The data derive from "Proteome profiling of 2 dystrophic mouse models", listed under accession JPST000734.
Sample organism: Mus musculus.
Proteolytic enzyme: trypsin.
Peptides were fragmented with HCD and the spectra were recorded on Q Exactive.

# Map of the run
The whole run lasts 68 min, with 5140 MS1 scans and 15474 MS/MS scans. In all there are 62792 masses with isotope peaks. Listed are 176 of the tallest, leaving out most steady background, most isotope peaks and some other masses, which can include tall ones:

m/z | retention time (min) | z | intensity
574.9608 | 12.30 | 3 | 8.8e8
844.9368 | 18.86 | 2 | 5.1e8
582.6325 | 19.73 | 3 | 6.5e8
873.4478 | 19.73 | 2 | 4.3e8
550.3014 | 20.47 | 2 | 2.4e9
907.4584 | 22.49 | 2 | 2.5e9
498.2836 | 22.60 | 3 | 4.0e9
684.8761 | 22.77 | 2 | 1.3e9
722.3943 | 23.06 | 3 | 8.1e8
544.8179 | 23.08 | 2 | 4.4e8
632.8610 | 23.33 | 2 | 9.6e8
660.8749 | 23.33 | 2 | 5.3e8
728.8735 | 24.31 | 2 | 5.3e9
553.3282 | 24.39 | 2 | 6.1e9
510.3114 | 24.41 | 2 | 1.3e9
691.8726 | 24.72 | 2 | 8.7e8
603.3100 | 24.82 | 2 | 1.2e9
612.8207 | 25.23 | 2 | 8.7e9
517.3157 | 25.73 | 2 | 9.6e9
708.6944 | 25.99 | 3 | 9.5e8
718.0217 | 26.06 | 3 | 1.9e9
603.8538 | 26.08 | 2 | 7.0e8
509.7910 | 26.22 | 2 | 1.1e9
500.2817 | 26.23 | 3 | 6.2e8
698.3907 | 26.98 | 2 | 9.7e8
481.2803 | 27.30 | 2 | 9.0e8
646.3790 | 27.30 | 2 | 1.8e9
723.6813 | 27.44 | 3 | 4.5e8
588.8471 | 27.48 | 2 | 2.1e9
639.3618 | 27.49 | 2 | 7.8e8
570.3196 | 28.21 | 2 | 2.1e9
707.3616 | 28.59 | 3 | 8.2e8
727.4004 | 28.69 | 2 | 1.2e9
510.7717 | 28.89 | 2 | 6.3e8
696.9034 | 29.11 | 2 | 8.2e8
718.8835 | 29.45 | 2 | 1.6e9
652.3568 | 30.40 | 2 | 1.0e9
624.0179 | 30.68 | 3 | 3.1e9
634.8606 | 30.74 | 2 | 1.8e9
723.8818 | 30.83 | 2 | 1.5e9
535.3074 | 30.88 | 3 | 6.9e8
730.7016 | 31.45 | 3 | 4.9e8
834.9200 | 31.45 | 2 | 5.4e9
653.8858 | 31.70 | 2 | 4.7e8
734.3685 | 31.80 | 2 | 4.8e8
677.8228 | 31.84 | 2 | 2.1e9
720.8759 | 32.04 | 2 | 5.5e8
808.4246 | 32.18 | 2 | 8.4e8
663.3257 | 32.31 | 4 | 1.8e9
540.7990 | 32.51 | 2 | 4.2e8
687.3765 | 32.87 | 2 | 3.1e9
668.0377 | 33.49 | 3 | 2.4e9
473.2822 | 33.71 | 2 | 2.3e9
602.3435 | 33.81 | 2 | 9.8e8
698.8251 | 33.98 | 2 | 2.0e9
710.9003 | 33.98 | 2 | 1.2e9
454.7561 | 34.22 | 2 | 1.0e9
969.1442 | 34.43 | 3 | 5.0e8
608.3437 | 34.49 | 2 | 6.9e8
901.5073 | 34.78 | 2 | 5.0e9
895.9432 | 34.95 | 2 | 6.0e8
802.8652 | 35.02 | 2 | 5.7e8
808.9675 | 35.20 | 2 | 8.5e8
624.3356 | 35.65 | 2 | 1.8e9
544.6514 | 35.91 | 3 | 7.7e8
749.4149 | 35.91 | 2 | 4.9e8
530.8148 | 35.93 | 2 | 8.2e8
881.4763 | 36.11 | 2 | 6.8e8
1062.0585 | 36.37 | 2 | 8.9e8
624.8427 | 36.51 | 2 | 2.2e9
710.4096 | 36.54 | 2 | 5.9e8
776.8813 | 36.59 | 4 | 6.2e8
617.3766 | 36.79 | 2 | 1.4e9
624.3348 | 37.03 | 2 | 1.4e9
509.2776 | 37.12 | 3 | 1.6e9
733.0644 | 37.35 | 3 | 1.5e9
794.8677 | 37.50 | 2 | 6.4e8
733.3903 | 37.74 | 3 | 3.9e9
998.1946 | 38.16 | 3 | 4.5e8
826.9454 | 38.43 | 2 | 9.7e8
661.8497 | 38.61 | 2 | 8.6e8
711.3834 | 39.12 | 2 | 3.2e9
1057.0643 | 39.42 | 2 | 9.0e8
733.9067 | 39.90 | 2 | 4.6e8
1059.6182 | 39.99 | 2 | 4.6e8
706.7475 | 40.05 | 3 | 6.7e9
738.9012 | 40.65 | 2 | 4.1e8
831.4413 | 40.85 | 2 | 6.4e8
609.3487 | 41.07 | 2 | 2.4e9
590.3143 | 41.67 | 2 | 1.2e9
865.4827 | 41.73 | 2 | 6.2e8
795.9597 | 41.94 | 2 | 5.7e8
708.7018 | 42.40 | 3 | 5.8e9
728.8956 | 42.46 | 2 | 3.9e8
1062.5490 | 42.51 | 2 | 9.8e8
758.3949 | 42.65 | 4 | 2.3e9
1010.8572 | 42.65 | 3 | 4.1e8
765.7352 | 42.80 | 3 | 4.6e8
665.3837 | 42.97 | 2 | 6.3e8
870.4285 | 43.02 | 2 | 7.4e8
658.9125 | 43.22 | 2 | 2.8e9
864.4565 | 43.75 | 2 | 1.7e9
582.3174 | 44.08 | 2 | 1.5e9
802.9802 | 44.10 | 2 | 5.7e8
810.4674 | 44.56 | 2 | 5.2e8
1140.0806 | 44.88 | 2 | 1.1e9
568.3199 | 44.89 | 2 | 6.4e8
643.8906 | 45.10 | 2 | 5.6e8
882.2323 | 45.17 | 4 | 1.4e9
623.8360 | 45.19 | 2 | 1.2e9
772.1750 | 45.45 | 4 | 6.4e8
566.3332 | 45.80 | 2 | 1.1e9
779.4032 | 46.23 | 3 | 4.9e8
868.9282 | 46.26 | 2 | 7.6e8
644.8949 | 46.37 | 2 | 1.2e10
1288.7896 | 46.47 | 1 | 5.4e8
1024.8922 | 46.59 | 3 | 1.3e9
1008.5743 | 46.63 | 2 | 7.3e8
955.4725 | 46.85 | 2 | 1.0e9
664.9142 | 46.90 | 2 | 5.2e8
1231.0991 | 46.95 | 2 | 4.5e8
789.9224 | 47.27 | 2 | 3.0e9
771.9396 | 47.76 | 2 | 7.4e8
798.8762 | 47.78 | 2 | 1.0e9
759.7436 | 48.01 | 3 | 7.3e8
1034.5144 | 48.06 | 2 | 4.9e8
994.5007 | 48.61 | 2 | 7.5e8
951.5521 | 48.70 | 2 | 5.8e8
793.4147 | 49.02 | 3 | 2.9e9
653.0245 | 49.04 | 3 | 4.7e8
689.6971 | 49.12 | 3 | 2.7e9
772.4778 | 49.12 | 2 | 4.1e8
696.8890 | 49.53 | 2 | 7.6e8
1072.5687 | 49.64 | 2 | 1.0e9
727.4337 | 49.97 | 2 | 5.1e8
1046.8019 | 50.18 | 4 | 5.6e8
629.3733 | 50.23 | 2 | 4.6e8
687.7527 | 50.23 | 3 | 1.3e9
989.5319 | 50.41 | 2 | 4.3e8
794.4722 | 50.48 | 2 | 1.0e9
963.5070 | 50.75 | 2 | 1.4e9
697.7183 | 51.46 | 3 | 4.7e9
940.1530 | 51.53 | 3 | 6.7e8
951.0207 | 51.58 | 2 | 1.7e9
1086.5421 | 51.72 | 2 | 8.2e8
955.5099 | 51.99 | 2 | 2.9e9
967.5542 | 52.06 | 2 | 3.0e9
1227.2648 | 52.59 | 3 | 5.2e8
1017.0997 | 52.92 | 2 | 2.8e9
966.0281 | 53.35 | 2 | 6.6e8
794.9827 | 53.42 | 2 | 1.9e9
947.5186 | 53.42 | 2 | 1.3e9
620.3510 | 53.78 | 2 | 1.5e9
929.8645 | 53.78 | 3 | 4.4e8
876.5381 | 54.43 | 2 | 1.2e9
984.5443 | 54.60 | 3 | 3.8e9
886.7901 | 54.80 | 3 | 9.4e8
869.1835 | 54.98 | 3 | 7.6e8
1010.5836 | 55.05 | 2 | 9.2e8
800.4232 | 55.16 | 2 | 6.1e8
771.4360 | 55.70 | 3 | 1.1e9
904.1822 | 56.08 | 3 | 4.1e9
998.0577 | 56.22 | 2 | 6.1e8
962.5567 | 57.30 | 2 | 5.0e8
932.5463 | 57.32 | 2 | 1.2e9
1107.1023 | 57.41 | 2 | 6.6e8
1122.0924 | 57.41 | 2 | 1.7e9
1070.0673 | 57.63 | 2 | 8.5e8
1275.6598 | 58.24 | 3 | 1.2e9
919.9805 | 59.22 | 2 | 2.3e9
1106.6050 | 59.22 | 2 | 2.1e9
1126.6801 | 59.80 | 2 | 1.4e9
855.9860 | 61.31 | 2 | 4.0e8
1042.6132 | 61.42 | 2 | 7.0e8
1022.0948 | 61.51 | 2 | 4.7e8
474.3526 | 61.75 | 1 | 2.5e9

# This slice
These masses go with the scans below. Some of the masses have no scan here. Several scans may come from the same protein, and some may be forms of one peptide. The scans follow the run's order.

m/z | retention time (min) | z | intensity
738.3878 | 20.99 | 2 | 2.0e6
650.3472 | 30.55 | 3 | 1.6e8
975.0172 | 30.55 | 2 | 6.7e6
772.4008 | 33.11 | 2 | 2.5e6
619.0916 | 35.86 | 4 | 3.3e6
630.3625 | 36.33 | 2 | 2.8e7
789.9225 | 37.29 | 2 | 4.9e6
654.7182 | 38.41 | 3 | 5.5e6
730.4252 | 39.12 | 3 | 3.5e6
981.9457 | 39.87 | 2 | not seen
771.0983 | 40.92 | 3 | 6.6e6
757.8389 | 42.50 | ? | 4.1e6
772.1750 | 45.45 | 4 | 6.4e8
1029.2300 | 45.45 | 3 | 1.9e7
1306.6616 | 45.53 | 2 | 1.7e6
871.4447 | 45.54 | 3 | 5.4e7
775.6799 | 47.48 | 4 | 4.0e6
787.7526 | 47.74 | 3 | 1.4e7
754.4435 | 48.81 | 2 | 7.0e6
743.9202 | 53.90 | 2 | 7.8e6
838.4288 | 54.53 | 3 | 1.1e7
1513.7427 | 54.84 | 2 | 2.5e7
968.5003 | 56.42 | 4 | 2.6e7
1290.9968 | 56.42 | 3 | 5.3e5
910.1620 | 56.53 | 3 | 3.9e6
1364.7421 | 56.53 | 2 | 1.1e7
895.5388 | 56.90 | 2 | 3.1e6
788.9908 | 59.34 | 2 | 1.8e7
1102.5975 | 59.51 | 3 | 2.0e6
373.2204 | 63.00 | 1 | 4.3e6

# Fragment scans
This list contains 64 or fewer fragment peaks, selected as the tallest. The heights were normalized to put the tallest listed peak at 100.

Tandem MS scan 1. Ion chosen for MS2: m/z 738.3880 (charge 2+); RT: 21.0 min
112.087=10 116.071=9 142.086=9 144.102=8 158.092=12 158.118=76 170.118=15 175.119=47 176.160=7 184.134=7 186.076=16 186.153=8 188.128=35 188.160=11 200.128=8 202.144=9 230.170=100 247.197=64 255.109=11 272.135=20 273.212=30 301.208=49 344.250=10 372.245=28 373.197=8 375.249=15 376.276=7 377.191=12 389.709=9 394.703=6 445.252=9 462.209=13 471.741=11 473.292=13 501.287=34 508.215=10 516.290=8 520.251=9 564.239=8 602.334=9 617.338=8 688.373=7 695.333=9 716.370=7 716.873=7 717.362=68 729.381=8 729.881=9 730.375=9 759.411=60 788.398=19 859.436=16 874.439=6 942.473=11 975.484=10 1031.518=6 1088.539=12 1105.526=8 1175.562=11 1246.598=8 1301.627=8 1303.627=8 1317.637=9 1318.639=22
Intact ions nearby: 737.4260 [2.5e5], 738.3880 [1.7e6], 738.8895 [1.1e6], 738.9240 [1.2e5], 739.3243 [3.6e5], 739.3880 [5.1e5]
Fragment ions: 175.119 is y1 | 445.252 is y4 | 516.290 is y5 | 617.338 is y6 | 688.373 is y7 | 759.411 is y8 | 874.439 is y9 | 975.484 is y10 | 1175.562 is y12 | 301.208 is b1 | 372.245 is b2 | 501.287 is b3 | 602.334 is b4 | 717.362 is b5 | 788.398 is b6 | 859.436 is b7 | 1031.518 is b9 | 1088.539 is b10 | 158.092 is y1-NH3 | 272.135 is y2-NH3 | 942.473 is b8-H2O | 273.212 is a1 | 344.250 is a2 | 473.292 is a3 | 729.381 is precursor-H2O^2 | 112.087 is imm R-NH3 | 230.170 is intact tag | 729.881 is precursor-H2O^2 iso1
Putative peptide: (+229.16)-AAETDAATAGVNR (confidence 0.99)
Protein: Raftlin (Rftn1, Q6A0D4)

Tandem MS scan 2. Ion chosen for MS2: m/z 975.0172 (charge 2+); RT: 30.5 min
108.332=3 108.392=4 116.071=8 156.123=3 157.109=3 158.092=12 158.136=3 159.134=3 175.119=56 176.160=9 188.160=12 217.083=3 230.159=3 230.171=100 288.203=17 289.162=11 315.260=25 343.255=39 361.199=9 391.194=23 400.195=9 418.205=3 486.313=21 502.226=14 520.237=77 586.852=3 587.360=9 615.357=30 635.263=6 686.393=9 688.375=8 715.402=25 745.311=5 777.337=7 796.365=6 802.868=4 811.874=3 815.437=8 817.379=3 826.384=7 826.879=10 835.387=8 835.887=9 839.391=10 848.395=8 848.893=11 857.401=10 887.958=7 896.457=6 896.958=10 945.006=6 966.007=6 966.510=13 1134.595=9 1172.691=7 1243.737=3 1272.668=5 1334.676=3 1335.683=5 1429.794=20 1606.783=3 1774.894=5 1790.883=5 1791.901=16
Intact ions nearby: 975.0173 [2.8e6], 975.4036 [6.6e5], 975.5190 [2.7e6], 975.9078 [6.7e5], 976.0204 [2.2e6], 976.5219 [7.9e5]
Fragment ions: 175.119 is y1 | 391.194 is y3 | 520.237 is y4 | 635.263 is y5 | 777.337 is y7 | 1134.595 is y8 | 1334.676 is y10 | 1606.783 is y12 | 343.255 is b1 | 486.313 is b2 | 615.357 is b3 | 686.393 is b4 | 815.437 is b5 | 1172.691 is b6 | 586.852 is b6^2 | 1243.737 is b7 | 1429.794 is b9 | 715.402 is b9^2 | 887.958 is b12^2 | 157.109 is y1-H2O | 158.092 is y1-NH3 | 502.226 is y4-H2O | 315.260 is a1 | 587.360 is a3 | 966.007 is precursor-H2O^2 | 966.510 is precursor-NH3^2 | 217.083 is int(ES) | 230.171 is intact tag
Putative peptide: (+229.16)-LE(+14.02)EAEK(+229.16)AADESER (confidence 0.90)
Protein: Tropomyosin alpha-1 chain (Tpm1, P58771) (or a close relative)

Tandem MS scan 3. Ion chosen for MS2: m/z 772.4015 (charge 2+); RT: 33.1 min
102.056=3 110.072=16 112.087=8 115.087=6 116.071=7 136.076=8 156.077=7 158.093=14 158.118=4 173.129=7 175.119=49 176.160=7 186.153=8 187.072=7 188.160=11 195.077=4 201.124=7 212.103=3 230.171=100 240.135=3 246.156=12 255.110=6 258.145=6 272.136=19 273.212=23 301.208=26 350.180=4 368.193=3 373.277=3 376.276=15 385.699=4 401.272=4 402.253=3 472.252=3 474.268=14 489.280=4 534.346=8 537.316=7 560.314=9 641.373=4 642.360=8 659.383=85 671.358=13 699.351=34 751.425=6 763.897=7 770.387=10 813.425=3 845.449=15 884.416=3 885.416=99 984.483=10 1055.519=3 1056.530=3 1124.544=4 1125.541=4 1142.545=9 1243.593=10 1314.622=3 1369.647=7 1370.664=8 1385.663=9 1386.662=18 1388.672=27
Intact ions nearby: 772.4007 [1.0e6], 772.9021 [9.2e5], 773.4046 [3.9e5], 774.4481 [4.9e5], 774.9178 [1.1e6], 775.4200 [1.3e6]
Fragment ions: 175.119 is y1 | 489.280 is y4 | 560.314 is y5 | 659.383 is y6 | 845.449 is y8 | 1243.593 is y12 | 301.208 is b1 | 402.253 is b2 | 699.351 is b5 | 770.387 is b6 | 885.416 is b7 | 984.483 is b8 | 1055.519 is b9 | 1142.545 is b10 | 158.093 is y1-NH3 | 272.136 is y2-NH3 | 472.252 is y4-NH3 | 641.373 is y6-H2O | 642.360 is y6-NH3 | 1124.544 is b10-H2O | 273.212 is a1 | 671.358 is a5 | 173.129 is int(SL-CO) | 187.072 is int(AD) | 201.124 is int(SL) | 240.135 is int(VAS-H2O) | 258.145 is int(VAS) | 102.056 is imm E | 112.087 is imm R-NH3 | 230.171 is intact tag | 1056.530 is b9 iso1 | 1125.541 is b10-H2O iso1
Putative peptide: (+229.16)-ATD(-18.01)AEADVASLNR (confidence 0.70); (+229.16)-AT(-18.01)DAEADVASLNR (confidence 0.10); (+229.16)-ATDAE(-18.01)ADVASLNR (confidence 0.10)
Protein: Tropomyosin alpha-1 chain (Tpm1, P58771) (or a close relative)

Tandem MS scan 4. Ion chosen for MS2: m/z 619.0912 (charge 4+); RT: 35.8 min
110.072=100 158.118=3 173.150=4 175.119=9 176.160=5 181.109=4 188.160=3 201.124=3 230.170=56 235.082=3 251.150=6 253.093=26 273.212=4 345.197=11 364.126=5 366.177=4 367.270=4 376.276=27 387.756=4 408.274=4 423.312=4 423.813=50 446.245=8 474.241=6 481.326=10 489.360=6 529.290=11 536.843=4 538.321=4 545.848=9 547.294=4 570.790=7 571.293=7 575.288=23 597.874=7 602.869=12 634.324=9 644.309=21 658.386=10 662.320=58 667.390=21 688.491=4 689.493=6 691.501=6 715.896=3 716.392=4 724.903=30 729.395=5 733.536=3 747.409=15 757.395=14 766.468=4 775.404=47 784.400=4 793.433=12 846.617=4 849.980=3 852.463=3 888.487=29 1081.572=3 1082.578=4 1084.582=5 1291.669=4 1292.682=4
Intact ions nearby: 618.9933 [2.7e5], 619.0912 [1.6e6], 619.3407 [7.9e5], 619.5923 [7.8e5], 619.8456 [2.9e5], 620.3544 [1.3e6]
Fragment ions: 376.276 is y1 | 733.536 is y2 | 367.270 is y2^2 | 846.617 is y3 | 423.813 is y3^2 | 481.326 is y4^2 | 545.848 is y5^2 | 602.869 is y6^2 | 667.390 is y7^2 | 724.903 is y8^2 | 793.433 is y9^2 | 529.290 is y9^3 | 849.980 is y10^2 | 345.197 is b1 | 446.245 is b2 | 575.288 is b3 | 662.320 is b4 | 775.404 is b5 | 888.487 is b6 | 570.790 is b8^2 | 536.843 is y5-H2O^2 | 658.386 is y7-H2O^2 | 715.896 is y8-H2O^2 | 716.392 is y8-NH3^2 | 644.309 is b4-H2O | 757.395 is b5-H2O | 547.294 is a3 | 634.324 is a4 | 747.409 is a5 | 201.124 is int(SL) | 251.150 is int(LH) | 253.093 is int(HD) | 366.177 is int(LHD) | 110.072 is imm H | 230.170 is intact tag | 571.293 is b8^2 iso1
Putative peptide: (+229.16)-DTESLLHDENEDLK(+229.16)K(+229.16) (confidence 0.99)
Protein: Peptide chain release factor 1-like, mitochondrial (Mtrf1l, Q8BJU9)

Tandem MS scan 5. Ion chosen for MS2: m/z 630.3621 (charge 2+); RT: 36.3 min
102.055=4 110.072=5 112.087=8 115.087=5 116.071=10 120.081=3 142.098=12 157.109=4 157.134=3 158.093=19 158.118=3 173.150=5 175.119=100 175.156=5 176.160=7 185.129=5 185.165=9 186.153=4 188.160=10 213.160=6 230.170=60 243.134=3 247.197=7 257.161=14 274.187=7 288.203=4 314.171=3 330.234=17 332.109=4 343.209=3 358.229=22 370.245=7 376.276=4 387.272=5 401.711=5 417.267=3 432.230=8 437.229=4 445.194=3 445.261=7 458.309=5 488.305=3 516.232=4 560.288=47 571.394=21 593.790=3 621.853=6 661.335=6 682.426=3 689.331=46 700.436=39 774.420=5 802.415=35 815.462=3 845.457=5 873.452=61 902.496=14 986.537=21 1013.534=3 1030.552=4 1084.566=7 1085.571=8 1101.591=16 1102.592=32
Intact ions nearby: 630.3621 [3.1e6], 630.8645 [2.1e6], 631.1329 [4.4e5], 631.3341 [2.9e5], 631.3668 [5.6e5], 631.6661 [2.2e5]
Fragment ions: 175.119 is y1 | 274.187 is y2 | 387.272 is y3 | 458.309 is y4 | 571.394 is y5 | 700.436 is y6 | 815.462 is y7 | 902.496 is y8 | 358.229 is b1 | 445.261 is b2 | 560.288 is b3 | 689.331 is b4 | 802.415 is b5 | 873.452 is b6 | 986.537 is b7 | 157.109 is y1-H2O | 158.093 is y1-NH3 | 257.161 is y2-NH3 | 370.245 is y3-NH3 | 682.426 is y6-H2O | 330.234 is a1 | 417.267 is a2 | 661.335 is a4 | 774.420 is a5 | 845.457 is a6 | 621.853 is precursor-NH3^2 | 157.134 is int(LA-CO) | 185.129 is int(LA) | 185.165 is int(LV-CO) | 213.160 is int(LV) | 243.134 is int(EL) | 314.171 is int(ELA) | 332.109 is int(SDE) | 445.194 is int(SDEL) | 102.055 is imm E | 112.087 is imm R-NH3 | 230.170 is intact tag
Putative peptide: (+229.16)-QSDELALVR (confidence 0.99)
Protein: Ribosome-binding protein 1 (Rrbp1, Q99PL5)

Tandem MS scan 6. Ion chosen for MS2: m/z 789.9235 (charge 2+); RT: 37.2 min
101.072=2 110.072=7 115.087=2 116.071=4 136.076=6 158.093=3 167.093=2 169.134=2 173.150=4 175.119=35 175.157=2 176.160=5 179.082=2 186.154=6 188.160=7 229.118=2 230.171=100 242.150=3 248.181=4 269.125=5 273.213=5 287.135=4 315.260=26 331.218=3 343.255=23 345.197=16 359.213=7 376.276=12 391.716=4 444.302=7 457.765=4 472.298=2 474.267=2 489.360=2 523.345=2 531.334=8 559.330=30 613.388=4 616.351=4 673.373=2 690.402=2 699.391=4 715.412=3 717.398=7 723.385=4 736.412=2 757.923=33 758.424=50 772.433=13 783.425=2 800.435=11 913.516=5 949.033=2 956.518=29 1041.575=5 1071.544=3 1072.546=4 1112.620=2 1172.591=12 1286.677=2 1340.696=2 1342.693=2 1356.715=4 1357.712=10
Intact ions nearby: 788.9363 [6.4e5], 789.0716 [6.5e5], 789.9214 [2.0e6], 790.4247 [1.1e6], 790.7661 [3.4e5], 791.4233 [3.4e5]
Fragment ions: 175.119 is y1 | 474.267 is y4 | 715.412 is y6 | 343.255 is b1 | 444.302 is b2 | 559.330 is b3 | 616.351 is b4 | 717.398 is b5 | 158.093 is y1-NH3 | 287.135 is y2-NH3 | 956.518 is y9-CH4SO | 1071.544 is y10-CH4SO | 1172.591 is y11-CH4SO | 699.391 is b5-H2O | 800.435 is b6-CH4SO | 913.516 is b7-CH4SO | 1041.575 is b8-CH4SO | 1112.620 is b9-CH4SO | 315.260 is a1 | 531.334 is a3 | 757.923 is precursor-CH4SO^2 | 101.072 is imm Q | 230.171 is intact tag | 758.424 is precursor-CH4SO^2 iso1 | 1072.546 is y10-CH4SO iso1
Putative peptide: (+229.16)-ITDGTM(+15.99)LQAVER (confidence 0.99)
Protein: Coatomer subunit gamma-2 (Copg2, Q9QXK3)

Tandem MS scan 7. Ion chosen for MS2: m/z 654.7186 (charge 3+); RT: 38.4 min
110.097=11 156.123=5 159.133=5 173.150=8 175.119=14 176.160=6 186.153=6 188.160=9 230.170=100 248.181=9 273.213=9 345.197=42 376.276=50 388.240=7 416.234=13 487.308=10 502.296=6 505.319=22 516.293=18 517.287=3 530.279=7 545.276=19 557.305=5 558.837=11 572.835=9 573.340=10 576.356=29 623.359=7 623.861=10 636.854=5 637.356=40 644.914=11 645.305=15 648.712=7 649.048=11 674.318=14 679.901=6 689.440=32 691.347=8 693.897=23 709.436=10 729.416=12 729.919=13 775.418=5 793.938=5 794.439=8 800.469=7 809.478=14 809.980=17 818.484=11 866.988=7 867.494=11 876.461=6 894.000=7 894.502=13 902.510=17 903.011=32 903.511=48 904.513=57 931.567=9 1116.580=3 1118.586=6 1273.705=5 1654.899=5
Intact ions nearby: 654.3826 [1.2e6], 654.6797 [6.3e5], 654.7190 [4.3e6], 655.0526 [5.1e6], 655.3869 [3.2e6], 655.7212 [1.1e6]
Fragment ions: 376.276 is y1 | 505.319 is y2 | 576.356 is y3 | 689.440 is y4 | 818.484 is y5 | 931.567 is y6 | 644.914 is y7^2 | 709.436 is y8^2 | 809.478 is y10^2 | 345.197 is b1 | 416.234 is b2 | 545.276 is b3 | 674.318 is b4 | 516.293 is b5^2 | 572.835 is b6^2 | 1273.705 is b7 | 637.356 is b7^2 | 693.897 is b8^2 | 729.416 is b9^2 | 793.938 is b10^2 | 487.308 is y2-H2O | 800.469 is y5-H2O | 388.240 is a2 | 517.287 is a3 | 648.712 is precursor-H2O^3 | 649.048 is precursor-NH3^3 | 230.170 is intact tag | 573.340 is b6^2 iso1 | 729.919 is b9^2 iso1 | 794.439 is b10^2 iso1 | 809.980 is y10^2 iso1
Putative peptide: (+229.16)-DAQ(+0.98)EK(+229.16)LELAEK(+229.16) (confidence 0.99)
Protein: Tropomyosin alpha-1 chain (Tpm1, P58771) (or a close relative)

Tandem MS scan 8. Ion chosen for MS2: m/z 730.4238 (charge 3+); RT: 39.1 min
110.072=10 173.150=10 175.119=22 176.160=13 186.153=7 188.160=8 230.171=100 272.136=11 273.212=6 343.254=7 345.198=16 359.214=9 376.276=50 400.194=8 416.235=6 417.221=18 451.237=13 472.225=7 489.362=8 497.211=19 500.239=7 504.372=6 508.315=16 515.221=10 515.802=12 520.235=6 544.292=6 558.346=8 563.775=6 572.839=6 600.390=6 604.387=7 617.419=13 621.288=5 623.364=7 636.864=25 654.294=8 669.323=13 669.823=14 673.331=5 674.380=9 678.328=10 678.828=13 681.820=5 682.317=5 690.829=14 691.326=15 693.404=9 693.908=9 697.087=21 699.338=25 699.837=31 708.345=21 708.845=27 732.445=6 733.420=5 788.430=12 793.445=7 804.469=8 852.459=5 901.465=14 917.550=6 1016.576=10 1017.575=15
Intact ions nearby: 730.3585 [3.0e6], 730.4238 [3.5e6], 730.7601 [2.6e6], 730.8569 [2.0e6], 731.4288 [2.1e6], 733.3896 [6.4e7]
Compared with scan 7, this peptide measures about 227.12 Da heavier. The peaks in common include scan 7's b1, b2 and y1.
Fragment ions: 376.276 is y1 | 604.387 is y2 | 804.469 is y4 | 917.550 is y5 | 345.198 is b1 | 416.235 is b2 | 544.292 is b3 | 673.331 is b4 | 515.802 is b5^2 | 636.864 is b7^2 | 693.404 is b8^2 | 793.445 is b10^2 | 230.171 is intact tag | 693.908 is b8^2 iso1
Putative peptide: (+229.16)-DAQEK(+229.16)LELAEK(+100.02)K(+229.16) (confidence 0.90)
Protein: Tropomyosin alpha-1 chain (Tpm1, P58771) (or a close relative)

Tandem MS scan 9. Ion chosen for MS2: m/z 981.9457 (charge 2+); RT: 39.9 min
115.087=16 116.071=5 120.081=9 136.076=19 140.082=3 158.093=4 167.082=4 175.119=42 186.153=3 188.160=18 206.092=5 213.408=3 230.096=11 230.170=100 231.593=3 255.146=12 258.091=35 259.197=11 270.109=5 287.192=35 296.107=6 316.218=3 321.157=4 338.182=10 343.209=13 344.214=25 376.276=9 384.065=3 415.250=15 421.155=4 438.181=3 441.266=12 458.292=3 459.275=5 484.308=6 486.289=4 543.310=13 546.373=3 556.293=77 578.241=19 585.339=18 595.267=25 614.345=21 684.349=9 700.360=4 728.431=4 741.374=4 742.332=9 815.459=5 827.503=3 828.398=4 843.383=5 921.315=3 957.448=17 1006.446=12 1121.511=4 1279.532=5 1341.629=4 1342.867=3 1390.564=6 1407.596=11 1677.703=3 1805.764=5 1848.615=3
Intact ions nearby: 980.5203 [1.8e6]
Fragment ions: 175.119 is y1 | 338.182 is y2 | 595.267 is y4 | 742.332 is y5 | 843.383 is y6 | 1006.446 is y7 | 1279.532 is y10 | 1407.596 is y11 | 287.192 is b1 | 441.266 is b3 | 556.293 is b4 | 684.349 is b5 | 741.374 is b6 | 828.398 is b7 | 957.448 is b8 | 158.093 is y1-NH3 | 321.157 is y2-NH3 | 578.241 is y4-NH3 | 1390.564 is y11-NH3 | 259.197 is a1 | 230.096 is int(PC(+57.02)-CO) | 258.091 is int(PC(+57.02)) | 270.109 is int(PGD) | 421.155 is int(PC(+57.02)Y) | 120.081 is imm F | 136.076 is imm Y | 230.170 is intact tag
Putative peptide: (+229.16)-GPGDQGSEYTFPC(+57.02)YR (confidence 0.99)
Protein: Polyunsaturated fatty acid lipoxygenase ALOX15 (Alox15, P39654)

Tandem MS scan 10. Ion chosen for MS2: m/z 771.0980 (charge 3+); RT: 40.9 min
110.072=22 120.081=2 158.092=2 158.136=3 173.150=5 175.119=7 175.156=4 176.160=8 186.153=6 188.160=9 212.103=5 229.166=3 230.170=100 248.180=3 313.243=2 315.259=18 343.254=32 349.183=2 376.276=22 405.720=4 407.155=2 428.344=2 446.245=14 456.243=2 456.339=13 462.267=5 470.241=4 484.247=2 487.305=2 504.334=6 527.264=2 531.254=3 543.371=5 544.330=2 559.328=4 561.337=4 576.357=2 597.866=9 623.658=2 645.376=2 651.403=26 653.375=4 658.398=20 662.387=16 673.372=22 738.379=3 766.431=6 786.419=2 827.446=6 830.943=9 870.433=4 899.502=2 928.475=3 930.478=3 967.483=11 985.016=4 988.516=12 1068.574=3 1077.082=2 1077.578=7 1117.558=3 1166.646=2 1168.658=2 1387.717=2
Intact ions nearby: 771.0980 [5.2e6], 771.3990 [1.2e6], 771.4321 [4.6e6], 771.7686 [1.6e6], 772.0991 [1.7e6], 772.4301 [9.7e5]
Fragment ions: 376.276 is y1 | 504.334 is y2 | 651.403 is y3 | 766.431 is y4 | 597.866 is y6^2 | 662.387 is y7^2 | 827.446 is y10^2 | 928.475 is y12^2 | 985.016 is y13^2 | 343.254 is b1 | 456.339 is b2 | 543.371 is b3 | 658.398 is b4 | 988.516 is b7 | 1117.558 is b8 | 830.943 is b11^2 | 487.305 is y2-NH3 | 315.259 is a1 | 428.344 is a2 | 544.330 is int(AK(+229.16)D) | 673.372 is int(DEAK(+229.16)) | 120.081 is imm F | 230.170 is intact tag
Putative peptide: (+229.16)-LLSDNTDEAK(+229.16)DFQK(+229.16) (confidence 0.99)
Protein: Tetraspanin-8 (Tspan8, Q8R3G9)

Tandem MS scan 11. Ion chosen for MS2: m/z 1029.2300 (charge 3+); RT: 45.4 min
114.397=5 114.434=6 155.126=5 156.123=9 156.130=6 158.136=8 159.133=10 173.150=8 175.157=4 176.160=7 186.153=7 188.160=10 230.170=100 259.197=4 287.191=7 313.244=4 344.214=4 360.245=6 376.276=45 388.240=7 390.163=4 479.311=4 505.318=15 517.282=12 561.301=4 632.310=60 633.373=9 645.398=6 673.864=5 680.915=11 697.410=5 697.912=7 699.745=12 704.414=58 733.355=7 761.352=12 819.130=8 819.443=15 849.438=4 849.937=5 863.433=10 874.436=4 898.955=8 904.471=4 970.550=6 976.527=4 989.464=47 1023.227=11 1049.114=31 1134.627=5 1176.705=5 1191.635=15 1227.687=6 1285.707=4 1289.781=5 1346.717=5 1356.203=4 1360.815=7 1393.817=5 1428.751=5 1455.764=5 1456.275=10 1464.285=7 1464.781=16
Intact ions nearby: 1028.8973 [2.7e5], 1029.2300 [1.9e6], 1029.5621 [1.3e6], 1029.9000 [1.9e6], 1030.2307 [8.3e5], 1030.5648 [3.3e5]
Fragment ions: 376.276 is y1 | 505.318 is y2 | 633.373 is y3 | 704.414 is y4 | 819.443 is y5 | 1176.705 is y6 | 1289.781 is y7 | 645.398 is y7^2 | 1360.815 is y8 | 680.915 is y8^2 | 1049.114 is y12^2 | 1227.687 is y15^2 | 287.191 is b1 | 388.240 is b2 | 517.282 is b3 | 632.310 is b4 | 761.352 is b5 | 874.436 is b6 | 989.464 is b7 | 1346.717 is b8 | 673.864 is b8^2 | 863.433 is b11^2 | 898.955 is b12^2 | 1191.635 is b15^2 | 259.197 is a1 | 360.245 is a2 | 733.355 is a5 | 1023.227 is precursor-H2O^3 | 230.170 is intact tag
Putative peptide: (+229.16)-GTEDELDK(+229.16)YSEALK(+229.16)DAQEK(+229.16) (confidence 0.99)
Protein: Tropomyosin alpha-1 chain (Tpm1, P58771) (or a close relative)

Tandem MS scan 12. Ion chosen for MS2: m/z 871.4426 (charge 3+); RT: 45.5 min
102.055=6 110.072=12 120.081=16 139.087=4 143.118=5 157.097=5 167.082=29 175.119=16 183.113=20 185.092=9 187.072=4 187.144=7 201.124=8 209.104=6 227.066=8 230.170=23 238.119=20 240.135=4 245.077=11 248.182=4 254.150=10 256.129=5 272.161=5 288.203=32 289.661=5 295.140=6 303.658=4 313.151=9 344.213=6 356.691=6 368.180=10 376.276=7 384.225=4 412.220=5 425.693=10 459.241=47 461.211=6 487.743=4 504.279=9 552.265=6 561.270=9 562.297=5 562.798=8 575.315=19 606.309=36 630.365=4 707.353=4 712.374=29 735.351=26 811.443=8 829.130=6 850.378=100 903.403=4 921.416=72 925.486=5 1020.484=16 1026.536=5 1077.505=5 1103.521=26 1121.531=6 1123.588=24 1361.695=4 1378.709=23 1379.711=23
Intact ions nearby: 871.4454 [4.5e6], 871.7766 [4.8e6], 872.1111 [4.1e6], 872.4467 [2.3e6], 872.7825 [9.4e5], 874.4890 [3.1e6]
Fragment ions: 175.119 is y1 | 288.203 is y2 | 504.279 is y4 | 575.315 is y5 | 712.374 is y6 | 356.691 is y6^2 | 811.443 is y7 | 925.486 is y8 | 1026.536 is y9 | 1123.588 is y10 | 562.297 is y10^2 | 1378.709 is y13 | 344.213 is b1 | 459.241 is b2 | 606.309 is b3 | 735.351 is b4 | 850.378 is b5 | 921.416 is b6 | 1020.484 is b7 | 1121.531 is b8 | 903.403 is b6-H2O | 1103.521 is b8-H2O | 707.353 is a4 | 157.097 is int(PS-CO) | 167.082 is int(PS-H2O) | 183.113 is int(VT-H2O) | 185.092 is int(PS) | 187.072 is int(DA) | 201.124 is int(VT) | 209.104 is int(HA) | 227.066 is int(ED-H2O) | 238.119 is int(PSA-H2O) | 245.077 is int(ED) | 254.150 is int(AVT-H2O) | 256.129 is int(PSA) | 272.161 is int(AVT) | 295.140 is int(PTN-H2O) | 313.151 is int(PTN) | 412.220 is int(PTNV) | 102.055 is imm E | 110.072 is imm H | 120.081 is imm F | 230.170 is intact tag | 1379.711 is y13 iso1
Putative peptide: (+229.16)-NDFEDAVTIPSAPTNVHASEIR (confidence 0.99)
Protein: Myomesin-3 (Myom3, A2ABU4)

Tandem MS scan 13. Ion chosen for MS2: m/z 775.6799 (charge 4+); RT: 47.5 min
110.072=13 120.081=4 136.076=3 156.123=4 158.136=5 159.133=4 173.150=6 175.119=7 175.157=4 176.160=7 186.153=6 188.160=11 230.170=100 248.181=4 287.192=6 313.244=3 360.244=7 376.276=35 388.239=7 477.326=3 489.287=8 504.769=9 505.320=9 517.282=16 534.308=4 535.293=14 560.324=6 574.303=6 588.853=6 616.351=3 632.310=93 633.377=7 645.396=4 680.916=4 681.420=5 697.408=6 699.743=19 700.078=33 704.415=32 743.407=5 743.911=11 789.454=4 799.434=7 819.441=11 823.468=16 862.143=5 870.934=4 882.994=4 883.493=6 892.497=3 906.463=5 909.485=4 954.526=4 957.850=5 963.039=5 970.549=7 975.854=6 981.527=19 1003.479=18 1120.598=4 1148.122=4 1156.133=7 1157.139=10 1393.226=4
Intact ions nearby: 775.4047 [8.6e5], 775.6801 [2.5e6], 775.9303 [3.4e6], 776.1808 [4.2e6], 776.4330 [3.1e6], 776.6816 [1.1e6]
Relative to scan 11, this peptide measures about 14.02 Da heavier. Recurring here: that scan's b4, y1, y2, y3, y4, y5, y7^2 and y8^2. Shifted by that mass: that scan's b7 to 1003.479.
Fragment ions: 376.276 is y1 | 505.320 is y2 | 633.377 is y3 | 704.415 is y4 | 819.441 is y5 | 588.853 is y6^2 | 645.396 is y7^2 | 680.916 is y8^2 | 699.743 is y12^3 | 823.468 is y15^3 | 287.192 is b1 | 388.239 is b2 | 517.282 is b3 | 632.310 is b4 | 1003.479 is b7 | 799.434 is b15^3 | 616.351 is y3-NH3 | 360.244 is a2 | 489.287 is a3 | 136.076 is imm Y | 230.170 is intact tag | 681.420 is y8^2 iso1 | 700.078 is y12^3 iso1
Putative peptide: (+229.16)-GTEDE(+14.02)LDK(+229.16)YSEALK(+229.16)DAQEK(+229.16) (confidence 0.70); (+229.16)-GTEDELD(+14.02)K(+229.16)YSEALK(+229.16)DAQEK(+229.16) (confidence 0.15)
Protein: Tropomyosin alpha-1 chain (Tpm1, P58771) (or a close relative)

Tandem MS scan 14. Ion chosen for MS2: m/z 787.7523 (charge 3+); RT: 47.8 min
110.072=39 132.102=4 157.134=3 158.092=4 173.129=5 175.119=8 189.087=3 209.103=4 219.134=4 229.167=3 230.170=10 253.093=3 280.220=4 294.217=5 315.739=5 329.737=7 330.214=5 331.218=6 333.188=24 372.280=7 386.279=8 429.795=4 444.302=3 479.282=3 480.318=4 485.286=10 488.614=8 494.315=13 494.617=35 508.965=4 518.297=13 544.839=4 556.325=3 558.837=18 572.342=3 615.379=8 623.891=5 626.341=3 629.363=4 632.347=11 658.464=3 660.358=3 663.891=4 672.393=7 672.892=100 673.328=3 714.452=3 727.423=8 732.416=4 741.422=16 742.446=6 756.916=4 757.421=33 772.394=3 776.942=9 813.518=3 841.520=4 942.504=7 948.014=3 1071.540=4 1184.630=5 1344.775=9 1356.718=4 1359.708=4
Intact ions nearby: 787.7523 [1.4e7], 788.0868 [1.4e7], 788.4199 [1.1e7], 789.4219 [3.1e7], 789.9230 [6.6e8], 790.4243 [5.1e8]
Fragment ions: 132.102 is y1 | 219.134 is y2 | 294.217 is b1^2 | 658.464 is b2 | 329.737 is b2^2 | 386.279 is b3^2 | 429.795 is b4^2 | 494.315 is b5^2 | 558.837 is b6^2 | 615.379 is b7^2 | 1344.775 is b8 | 672.892 is b8^2 | 741.422 is b9^2 | 776.942 is b10^2 | 948.014 is b13^2 | 663.891 is b8-H2O^2 | 732.416 is b9-H2O^2 | 189.087 is int(TS) | 209.103 is int(HA) | 253.093 is int(DH) | 110.072 is imm H | 230.170 is intact tag
Putative peptide: (+229.16)-K(+229.16)AISEELDHALNDM(+15.99)TSI (confidence 0.99)
Protein: Tropomyosin alpha-1 chain (Tpm1, P58771)

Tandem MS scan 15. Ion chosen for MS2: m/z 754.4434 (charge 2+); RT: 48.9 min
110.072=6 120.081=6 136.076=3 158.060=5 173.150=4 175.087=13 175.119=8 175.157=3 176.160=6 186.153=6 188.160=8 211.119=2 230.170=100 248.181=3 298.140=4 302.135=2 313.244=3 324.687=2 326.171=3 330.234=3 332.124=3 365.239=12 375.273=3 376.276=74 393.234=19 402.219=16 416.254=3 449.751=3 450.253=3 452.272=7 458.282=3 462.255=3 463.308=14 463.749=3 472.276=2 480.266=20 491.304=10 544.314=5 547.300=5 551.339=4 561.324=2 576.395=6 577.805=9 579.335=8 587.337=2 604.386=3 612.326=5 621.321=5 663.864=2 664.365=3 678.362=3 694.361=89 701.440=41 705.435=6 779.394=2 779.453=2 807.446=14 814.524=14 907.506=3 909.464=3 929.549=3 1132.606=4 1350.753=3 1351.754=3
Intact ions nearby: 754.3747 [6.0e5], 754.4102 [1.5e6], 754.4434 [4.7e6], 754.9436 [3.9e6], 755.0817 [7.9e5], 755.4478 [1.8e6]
Fragment ions: 376.276 is y1 | 491.304 is y2 | 604.386 is y3 | 701.440 is y4 | 814.524 is y5 | 929.549 is y6 | 393.234 is b1 | 480.266 is b2 | 579.335 is b3 | 694.361 is b4 | 807.446 is b5 | 1132.606 is b8 | 462.255 is b2-H2O | 561.324 is b3-H2O | 365.239 is a1 | 452.272 is a2 | 551.339 is a3 | 779.453 is a5 | 302.135 is int(SVD) | 326.171 is int(DIP) | 136.076 is imm Y | 230.170 is intact tag
Putative peptide: (+229.16)-YSVDIPLDK(+229.16) (confidence 0.99)
Protein: Large ribosomal subunit protein eL27 (Rpl27, P61358)

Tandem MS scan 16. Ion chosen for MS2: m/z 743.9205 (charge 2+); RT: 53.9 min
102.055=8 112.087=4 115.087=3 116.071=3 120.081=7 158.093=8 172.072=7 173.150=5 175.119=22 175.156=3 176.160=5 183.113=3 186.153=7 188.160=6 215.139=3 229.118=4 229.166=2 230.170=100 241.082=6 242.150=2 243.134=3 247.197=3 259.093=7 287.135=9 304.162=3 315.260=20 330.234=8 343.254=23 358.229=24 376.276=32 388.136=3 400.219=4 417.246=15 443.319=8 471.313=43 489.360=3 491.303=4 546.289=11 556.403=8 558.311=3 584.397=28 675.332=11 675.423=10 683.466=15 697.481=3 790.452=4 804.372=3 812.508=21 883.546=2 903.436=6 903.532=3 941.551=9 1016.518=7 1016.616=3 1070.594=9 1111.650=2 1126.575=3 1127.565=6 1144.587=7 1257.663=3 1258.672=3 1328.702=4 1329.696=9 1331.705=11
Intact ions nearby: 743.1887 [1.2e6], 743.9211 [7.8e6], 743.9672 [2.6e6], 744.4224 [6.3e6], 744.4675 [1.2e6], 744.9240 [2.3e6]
Fragment ions: nothing assigned
Putative peptide: no confident match

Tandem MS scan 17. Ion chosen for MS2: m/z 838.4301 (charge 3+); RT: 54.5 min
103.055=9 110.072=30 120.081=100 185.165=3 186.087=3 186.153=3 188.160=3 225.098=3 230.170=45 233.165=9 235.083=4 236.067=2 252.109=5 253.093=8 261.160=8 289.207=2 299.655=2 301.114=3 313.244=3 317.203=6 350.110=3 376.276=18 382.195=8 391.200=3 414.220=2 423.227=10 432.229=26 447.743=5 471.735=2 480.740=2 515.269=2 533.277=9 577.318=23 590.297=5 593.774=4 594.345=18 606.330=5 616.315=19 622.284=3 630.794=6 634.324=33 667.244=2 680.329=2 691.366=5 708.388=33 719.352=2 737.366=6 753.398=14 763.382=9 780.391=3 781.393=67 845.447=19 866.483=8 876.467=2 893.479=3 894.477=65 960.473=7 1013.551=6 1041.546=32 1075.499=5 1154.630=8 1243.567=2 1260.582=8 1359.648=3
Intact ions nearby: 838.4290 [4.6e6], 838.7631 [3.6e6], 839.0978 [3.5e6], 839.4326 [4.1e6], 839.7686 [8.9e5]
Fragment ions: 376.276 is y1 | 594.345 is y2 | 708.388 is y3 | 845.447 is y4 | 423.227 is y4^2 | 960.473 is y5 | 480.740 is y5^2 | 1075.499 is y6 | 1260.582 is y8 | 630.794 is y8^2 | 1359.648 is y9 | 680.329 is y9^2 | 317.203 is b1 | 432.229 is b2 | 533.277 is b3 | 634.324 is b4 | 781.393 is b5 | 894.477 is b6 | 1041.546 is b7 | 1154.630 is b8 | 577.318 is y2-NH3 | 691.366 is y3-NH3 | 471.735 is y5-H2O^2 | 593.774 is y7-NH3^2 | 622.284 is y8-NH3^2 | 414.220 is b2-H2O | 515.269 is b3-H2O | 616.315 is b4-H2O | 763.382 is b5-H2O | 876.467 is b6-H2O | 289.207 is a1 | 606.330 is a4 | 753.398 is a5 | 866.483 is a6 | 1013.551 is a7 | 186.087 is int(GQ) | 225.098 is int(DH-CO) | 233.165 is int(FL-CO) | 252.109 is int(HN) | 253.093 is int(DH) | 261.160 is int(FL) | 301.114 is int(GQD) | 110.072 is imm H | 120.081 is imm F | 230.170 is intact tag
Putative peptide: (+229.16)-SDTTFLFLVGQDDHNW(+31.99)K(+229.16) (confidence 0.90)
Protein: Acyl-coenzyme A thioesterase 2, mitochondrial (Acot2, Q9QYR9) (or a close relative)

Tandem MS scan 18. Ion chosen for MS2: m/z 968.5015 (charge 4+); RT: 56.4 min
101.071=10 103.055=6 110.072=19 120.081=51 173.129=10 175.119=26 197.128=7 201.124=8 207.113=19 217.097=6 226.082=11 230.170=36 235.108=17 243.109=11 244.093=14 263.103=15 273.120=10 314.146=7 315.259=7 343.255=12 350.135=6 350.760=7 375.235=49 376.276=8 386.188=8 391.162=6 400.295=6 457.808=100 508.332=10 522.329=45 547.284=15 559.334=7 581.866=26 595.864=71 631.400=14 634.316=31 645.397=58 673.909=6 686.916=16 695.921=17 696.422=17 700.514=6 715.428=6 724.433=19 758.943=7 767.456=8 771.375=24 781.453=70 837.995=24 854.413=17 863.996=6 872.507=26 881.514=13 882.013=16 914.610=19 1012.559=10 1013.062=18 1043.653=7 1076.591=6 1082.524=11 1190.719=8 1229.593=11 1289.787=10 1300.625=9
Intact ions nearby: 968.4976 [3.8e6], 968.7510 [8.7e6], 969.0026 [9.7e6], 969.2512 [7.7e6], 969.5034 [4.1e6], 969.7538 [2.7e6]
Fragment ions: 175.119 is y1 | 375.235 is y3 | 547.284 is y5 | 634.316 is y6 | 771.375 is y7 | 386.188 is y7^2 | 343.255 is b1 | 700.514 is b2 | 350.760 is b2^2 | 400.295 is b3^2 | 914.610 is b4 | 457.808 is b4^2 | 1043.653 is b5 | 522.329 is b5^2 | 1190.719 is b6 | 595.864 is b6^2 | 1289.787 is b7 | 645.397 is b7^2 | 695.921 is b8^2 | 724.433 is b9^2 | 781.453 is b10^2 | 837.995 is b11^2 | 881.514 is b12^2 | 1012.559 is b14^2 | 1076.591 is b15^2 | 854.413 is y8-CH4SO | 1082.524 is y10-CH4SO | 1229.593 is y11-CH4SO | 1300.625 is y12-CH4SO | 686.916 is b8-H2O^2 | 715.428 is b9-H2O^2 | 872.507 is b12-H2O^2 | 315.259 is a1 | 173.129 is int(VT-CO) | 201.124 is int(VT) | 207.113 is int(SF-CO) | 217.097 is int(SF-H2O) | 235.108 is int(SF) | 243.109 is int(NQ) | 244.093 is int(DQ) | 263.103 is int(FD) | 273.120 is int(TGN) | 314.146 is int(NQA) | 350.135 is int(SFD) | 391.162 is int(FDQ) | 101.071 is imm Q | 110.072 is imm H | 120.081 is imm F | 230.170 is intact tag | 696.422 is b8^2 iso1 | 882.013 is b12^2 iso1 | 1013.062 is b14^2 iso1
Putative peptide: (+229.16)-IK(+229.16)VDEFVTGNLSFDQINQAFDLM(+15.99)HSGDSIR (confidence 0.99)
Protein: Alcohol dehydrogenase class-3 (Adh5, P28474)

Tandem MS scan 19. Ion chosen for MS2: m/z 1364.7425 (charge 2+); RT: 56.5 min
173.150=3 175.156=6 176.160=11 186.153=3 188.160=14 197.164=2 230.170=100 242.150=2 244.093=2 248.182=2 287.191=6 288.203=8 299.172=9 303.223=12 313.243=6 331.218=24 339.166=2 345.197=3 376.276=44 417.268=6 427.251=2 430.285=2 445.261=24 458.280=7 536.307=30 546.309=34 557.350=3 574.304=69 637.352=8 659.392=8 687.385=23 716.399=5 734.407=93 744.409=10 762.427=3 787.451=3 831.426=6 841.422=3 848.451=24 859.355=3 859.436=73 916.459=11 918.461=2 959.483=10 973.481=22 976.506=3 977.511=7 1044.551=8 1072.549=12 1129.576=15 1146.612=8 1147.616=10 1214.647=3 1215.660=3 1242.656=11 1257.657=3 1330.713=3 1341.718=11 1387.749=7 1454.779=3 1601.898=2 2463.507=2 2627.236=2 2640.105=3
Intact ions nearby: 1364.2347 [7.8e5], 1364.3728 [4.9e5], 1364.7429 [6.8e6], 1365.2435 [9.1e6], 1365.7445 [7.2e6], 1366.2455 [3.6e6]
Fragment ions: 376.276 is y1 | 536.307 is y2 | 637.352 is y3 | 734.407 is y4 | 848.451 is y5 | 976.506 is y6 | 1146.612 is y8 | 1387.749 is y10 | 331.218 is b1 | 445.261 is b2 | 574.304 is b3 | 687.385 is b4 | 744.409 is b5 | 859.436 is b6 | 916.459 is b7 | 973.481 is b8 | 1072.549 is b9 | 1129.576 is b10 | 1242.656 is b11 | 1341.718 is b12 | 716.399 is y4-H2O | 831.426 is y5-NH3 | 959.483 is y6-NH3 | 1257.657 is y9-NH3 | 427.251 is b2-H2O | 841.422 is b6-H2O | 303.223 is a1 | 417.268 is a2 | 546.309 is a3 | 659.392 is a4 | 1044.551 is a9 | 242.150 is int(LQ) | 244.093 is int(NE) | 299.172 is int(LQG) | 230.170 is intact tag | 1147.616 is y8 iso1
Putative peptide: (+229.16)-TNELGDGGVGLVLQGLQNPTC(+57.02)K(+229.16) (confidence 0.99)
Protein: Ribonuclease inhibitor (Rnh1, Q91VI7)

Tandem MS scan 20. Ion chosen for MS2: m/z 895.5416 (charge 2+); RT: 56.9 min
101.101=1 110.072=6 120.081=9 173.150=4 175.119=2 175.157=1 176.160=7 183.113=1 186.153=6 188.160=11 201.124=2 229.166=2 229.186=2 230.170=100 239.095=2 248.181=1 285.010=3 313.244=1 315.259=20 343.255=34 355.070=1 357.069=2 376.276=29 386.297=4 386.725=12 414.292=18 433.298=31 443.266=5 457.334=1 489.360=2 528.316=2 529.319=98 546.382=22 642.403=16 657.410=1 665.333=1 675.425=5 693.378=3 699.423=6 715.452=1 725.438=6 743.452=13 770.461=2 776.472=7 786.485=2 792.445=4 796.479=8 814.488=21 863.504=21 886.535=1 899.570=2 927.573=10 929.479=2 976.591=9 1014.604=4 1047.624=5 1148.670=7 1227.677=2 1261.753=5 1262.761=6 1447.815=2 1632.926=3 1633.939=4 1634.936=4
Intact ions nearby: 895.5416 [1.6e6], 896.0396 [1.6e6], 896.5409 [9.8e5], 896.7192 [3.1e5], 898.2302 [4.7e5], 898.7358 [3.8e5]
Fragment ions: 376.276 is y1 | 433.298 is y2 | 546.382 is y3 | 675.425 is y4 | 776.472 is y5 | 863.504 is y6 | 976.591 is y7 | 1047.624 is y8 | 1148.670 is y9 | 1261.753 is y10 | 1447.815 is y12 | 343.255 is b1 | 414.292 is b2 | 529.319 is b3 | 642.403 is b4 | 743.452 is b5 | 814.488 is b6 | 927.573 is b7 | 1014.604 is b8 | 657.410 is y4-H2O | 725.438 is b5-H2O | 796.479 is b6-H2O | 315.259 is a1 | 386.297 is a2 | 715.452 is a5 | 886.535 is precursor-H2O^2 | 183.113 is int(IS-H2O) | 201.124 is int(IS) | 230.170 is intact tag | 1262.761 is y10 iso1
Putative peptide: (+229.16)-LADITAISTELGK(+229.16) (confidence 0.99)
Protein: Pleckstrin homology domain-containing family M member 2 (Plekhm2, Q80TQ5)

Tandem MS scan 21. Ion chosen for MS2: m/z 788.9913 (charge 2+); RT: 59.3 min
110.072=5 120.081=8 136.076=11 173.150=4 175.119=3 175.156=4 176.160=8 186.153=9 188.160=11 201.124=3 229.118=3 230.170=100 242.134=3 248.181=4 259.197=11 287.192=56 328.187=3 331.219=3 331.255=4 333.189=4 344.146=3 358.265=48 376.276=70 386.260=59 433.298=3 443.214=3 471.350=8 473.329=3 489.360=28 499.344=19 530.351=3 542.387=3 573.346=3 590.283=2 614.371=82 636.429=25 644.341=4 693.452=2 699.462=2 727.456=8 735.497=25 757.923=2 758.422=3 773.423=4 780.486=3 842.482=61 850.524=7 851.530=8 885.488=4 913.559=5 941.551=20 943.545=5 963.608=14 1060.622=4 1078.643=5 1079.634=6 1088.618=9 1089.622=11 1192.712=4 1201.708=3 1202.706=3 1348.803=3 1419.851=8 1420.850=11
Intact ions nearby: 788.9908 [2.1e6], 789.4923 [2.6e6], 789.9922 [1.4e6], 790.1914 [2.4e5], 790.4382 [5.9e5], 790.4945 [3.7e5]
Fragment ions: 376.276 is y1 | 489.360 is y2 | 636.429 is y3 | 735.497 is y4 | 850.524 is y5 | 963.608 is y6 | 1078.643 is y7 | 287.192 is b1 | 386.260 is b2 | 499.344 is b3 | 614.371 is b4 | 727.456 is b5 | 842.482 is b6 | 941.551 is b7 | 1088.618 is b8 | 1201.708 is b9 | 1060.622 is y7-H2O | 259.197 is a1 | 358.265 is a2 | 471.350 is a3 | 699.462 is a5 | 913.559 is a7 | 201.124 is int(ID-CO) | 229.118 is int(ID) | 328.187 is int(VID) | 344.146 is int(DLD) | 443.214 is int(DLDV) | 120.081 is imm F | 230.170 is intact tag | 851.530 is y5 iso1 | 1089.622 is b8 iso1 | 1202.706 is b9 iso1
Putative peptide: (+229.16)-GVIDLDVFLK(+229.16) (confidence 0.99)
Protein: Tumor susceptibility gene 101 protein (Tsg101, Q61187)

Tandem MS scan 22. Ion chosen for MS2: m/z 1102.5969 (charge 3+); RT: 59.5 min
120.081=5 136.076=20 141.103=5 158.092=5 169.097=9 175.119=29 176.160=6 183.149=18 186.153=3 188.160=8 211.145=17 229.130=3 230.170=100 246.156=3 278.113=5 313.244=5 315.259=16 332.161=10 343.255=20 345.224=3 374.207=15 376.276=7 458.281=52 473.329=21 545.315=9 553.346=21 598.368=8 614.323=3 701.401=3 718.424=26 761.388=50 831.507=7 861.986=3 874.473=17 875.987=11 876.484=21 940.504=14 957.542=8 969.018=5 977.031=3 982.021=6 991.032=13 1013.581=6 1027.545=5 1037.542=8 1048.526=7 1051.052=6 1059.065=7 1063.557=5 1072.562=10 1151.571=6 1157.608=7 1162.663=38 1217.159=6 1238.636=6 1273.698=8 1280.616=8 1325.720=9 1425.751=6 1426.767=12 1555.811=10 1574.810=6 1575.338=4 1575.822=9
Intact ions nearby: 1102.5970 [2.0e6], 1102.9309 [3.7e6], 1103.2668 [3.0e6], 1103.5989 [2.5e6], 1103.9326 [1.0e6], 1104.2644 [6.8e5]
Fragment ions: 175.119 is y1 | 246.156 is y2 | 345.224 is y3 | 718.424 is y6 | 831.507 is y7 | 1162.663 is y10 | 1325.720 is y11 | 1426.767 is y12 | 1555.811 is y13 | 1013.581 is y15^2 | 343.255 is b1 | 458.281 is b2 | 545.315 is b3 | 761.388 is b5 | 874.473 is b6 | 1037.542 is b7 | 1151.571 is b8 | 1280.616 is b9 | 875.987 is b11^2 | 940.504 is b12^2 | 991.032 is b13^2 | 1072.562 is b14^2 | 158.092 is y1-NH3 | 229.130 is y2-NH3 | 701.401 is y6-NH3 | 982.021 is b13-H2O^2 | 1063.557 is b14-H2O^2 | 315.259 is a1 | 141.103 is int(PA-CO) | 169.097 is int(PA) | 183.149 is int(LP-CO) | 211.145 is int(LP) | 278.113 is int(YN) | 332.161 is int(YPA) | 374.207 is int(YLP) | 136.076 is imm Y | 230.170 is intact tag | 876.484 is b11^2 iso1
Putative peptide: (+229.16)-LDSTDIYNELK(+229.16)ETYPAYLPLYVAR (confidence 0.99)
Protein: Tripeptidyl-peptidase 2 (Tpp2, Q64514)

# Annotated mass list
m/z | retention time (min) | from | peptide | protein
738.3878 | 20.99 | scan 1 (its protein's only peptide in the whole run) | (+229.16)-AAETDAATAGVNR | Rftn1 (rests on one peptide)
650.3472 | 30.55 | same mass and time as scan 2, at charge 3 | (+229.16)-LE(+14.02)EAEK(+229.16)AADESER | Tpm1 (or a close relative)
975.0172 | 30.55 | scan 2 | (+229.16)-LE(+14.02)EAEK(+229.16)AADESER | Tpm1 (or a close relative)
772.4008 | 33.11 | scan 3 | (+229.16)-ATD(-18.01)AEADVASLNR (site uncertain) | Tpm1 (or a close relative)
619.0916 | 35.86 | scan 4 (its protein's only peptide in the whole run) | (+229.16)-DTESLLHDENEDLK(+229.16)K(+229.16) | Mtrf1l (rests on one peptide)
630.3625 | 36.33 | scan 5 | (+229.16)-QSDELALVR | Rrbp1
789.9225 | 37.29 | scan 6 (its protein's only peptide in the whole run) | (+229.16)-ITDGTM(+15.99)LQAVER | Copg2 (rests on one peptide)
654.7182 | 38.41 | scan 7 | (+229.16)-DAQ(+0.98)EK(+229.16)LELAEK(+229.16) | Tpm1 (or a close relative)
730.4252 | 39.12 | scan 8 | (+229.16)-DAQEK(+229.16)LELAEK(+100.02)K(+229.16) | Tpm1 (or a close relative)
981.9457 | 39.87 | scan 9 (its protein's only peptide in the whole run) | (+229.16)-GPGDQGSEYTFPC(+57.02)YR | Alox15 (rests on one peptide)
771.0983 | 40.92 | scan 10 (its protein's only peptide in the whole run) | (+229.16)-LLSDNTDEAK(+229.16)DFQK(+229.16) | Tspan8 (rests on one peptide)
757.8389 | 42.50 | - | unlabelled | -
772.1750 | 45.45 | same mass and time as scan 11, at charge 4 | (+229.16)-GTEDELDK(+229.16)YSEALK(+229.16)DAQEK(+229.16) | Tpm1 (or a close relative)
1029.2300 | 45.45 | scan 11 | (+229.16)-GTEDELDK(+229.16)YSEALK(+229.16)DAQEK(+229.16) | Tpm1 (or a close relative)
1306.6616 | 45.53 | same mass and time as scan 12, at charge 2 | (+229.16)-NDFEDAVTIPSAPTNVHASEIR | Myom3
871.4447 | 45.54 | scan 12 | (+229.16)-NDFEDAVTIPSAPTNVHASEIR | Myom3
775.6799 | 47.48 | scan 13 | (+229.16)-GTEDE(+14.02)LDK(+229.16)YSEALK(+229.16)DAQEK(+229.16) (site uncertain) | Tpm1 (or a close relative)
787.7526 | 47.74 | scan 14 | (+229.16)-K(+229.16)AISEELDHALNDM(+15.99)TSI | Tpm1
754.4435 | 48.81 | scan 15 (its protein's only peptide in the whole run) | (+229.16)-YSVDIPLDK(+229.16) | Rpl27 (rests on one peptide)
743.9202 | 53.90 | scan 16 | unlabelled | -
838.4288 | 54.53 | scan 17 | (+229.16)-SDTTFLFLVGQDDHNW(+31.99)K(+229.16) | Acot2 (or a close relative)
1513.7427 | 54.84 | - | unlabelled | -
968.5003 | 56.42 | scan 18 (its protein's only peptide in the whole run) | (+229.16)-IK(+229.16)VDEFVTGNLSFDQINQAFDLM(+15.99)HSGDSIR | Adh5 (rests on one peptide)
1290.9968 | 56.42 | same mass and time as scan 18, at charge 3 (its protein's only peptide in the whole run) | (+229.16)-IK(+229.16)VDEFVTGNLSFDQINQAFDLM(+15.99)HSGDSIR | Adh5 (rests on one peptide)
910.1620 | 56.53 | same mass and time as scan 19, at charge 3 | (+229.16)-TNELGDGGVGLVLQGLQNPTC(+57.02)K(+229.16) | Rnh1
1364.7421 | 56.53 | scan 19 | (+229.16)-TNELGDGGVGLVLQGLQNPTC(+57.02)K(+229.16) | Rnh1
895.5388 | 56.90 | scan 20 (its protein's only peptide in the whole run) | (+229.16)-LADITAISTELGK(+229.16) | Plekhm2 (rests on one peptide)
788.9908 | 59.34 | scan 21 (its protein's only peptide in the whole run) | (+229.16)-GVIDLDVFLK(+229.16) | Tsg101 (rests on one peptide)
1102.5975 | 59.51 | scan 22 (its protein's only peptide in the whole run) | (+229.16)-LDSTDIYNELK(+229.16)ETYPAYLPLYVAR | Tpp2 (rests on one peptide)
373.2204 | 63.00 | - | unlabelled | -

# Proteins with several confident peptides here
- Scans 2, 3, 7, 8, 11, 13 and 14: 6 peptides of Tropomyosin alpha-1 chain (Tpm1, P58771). These scans cover residues 52-90, 113-125 and 268-284 of its 284 residues. 5 of the peptides could also come from a close relative.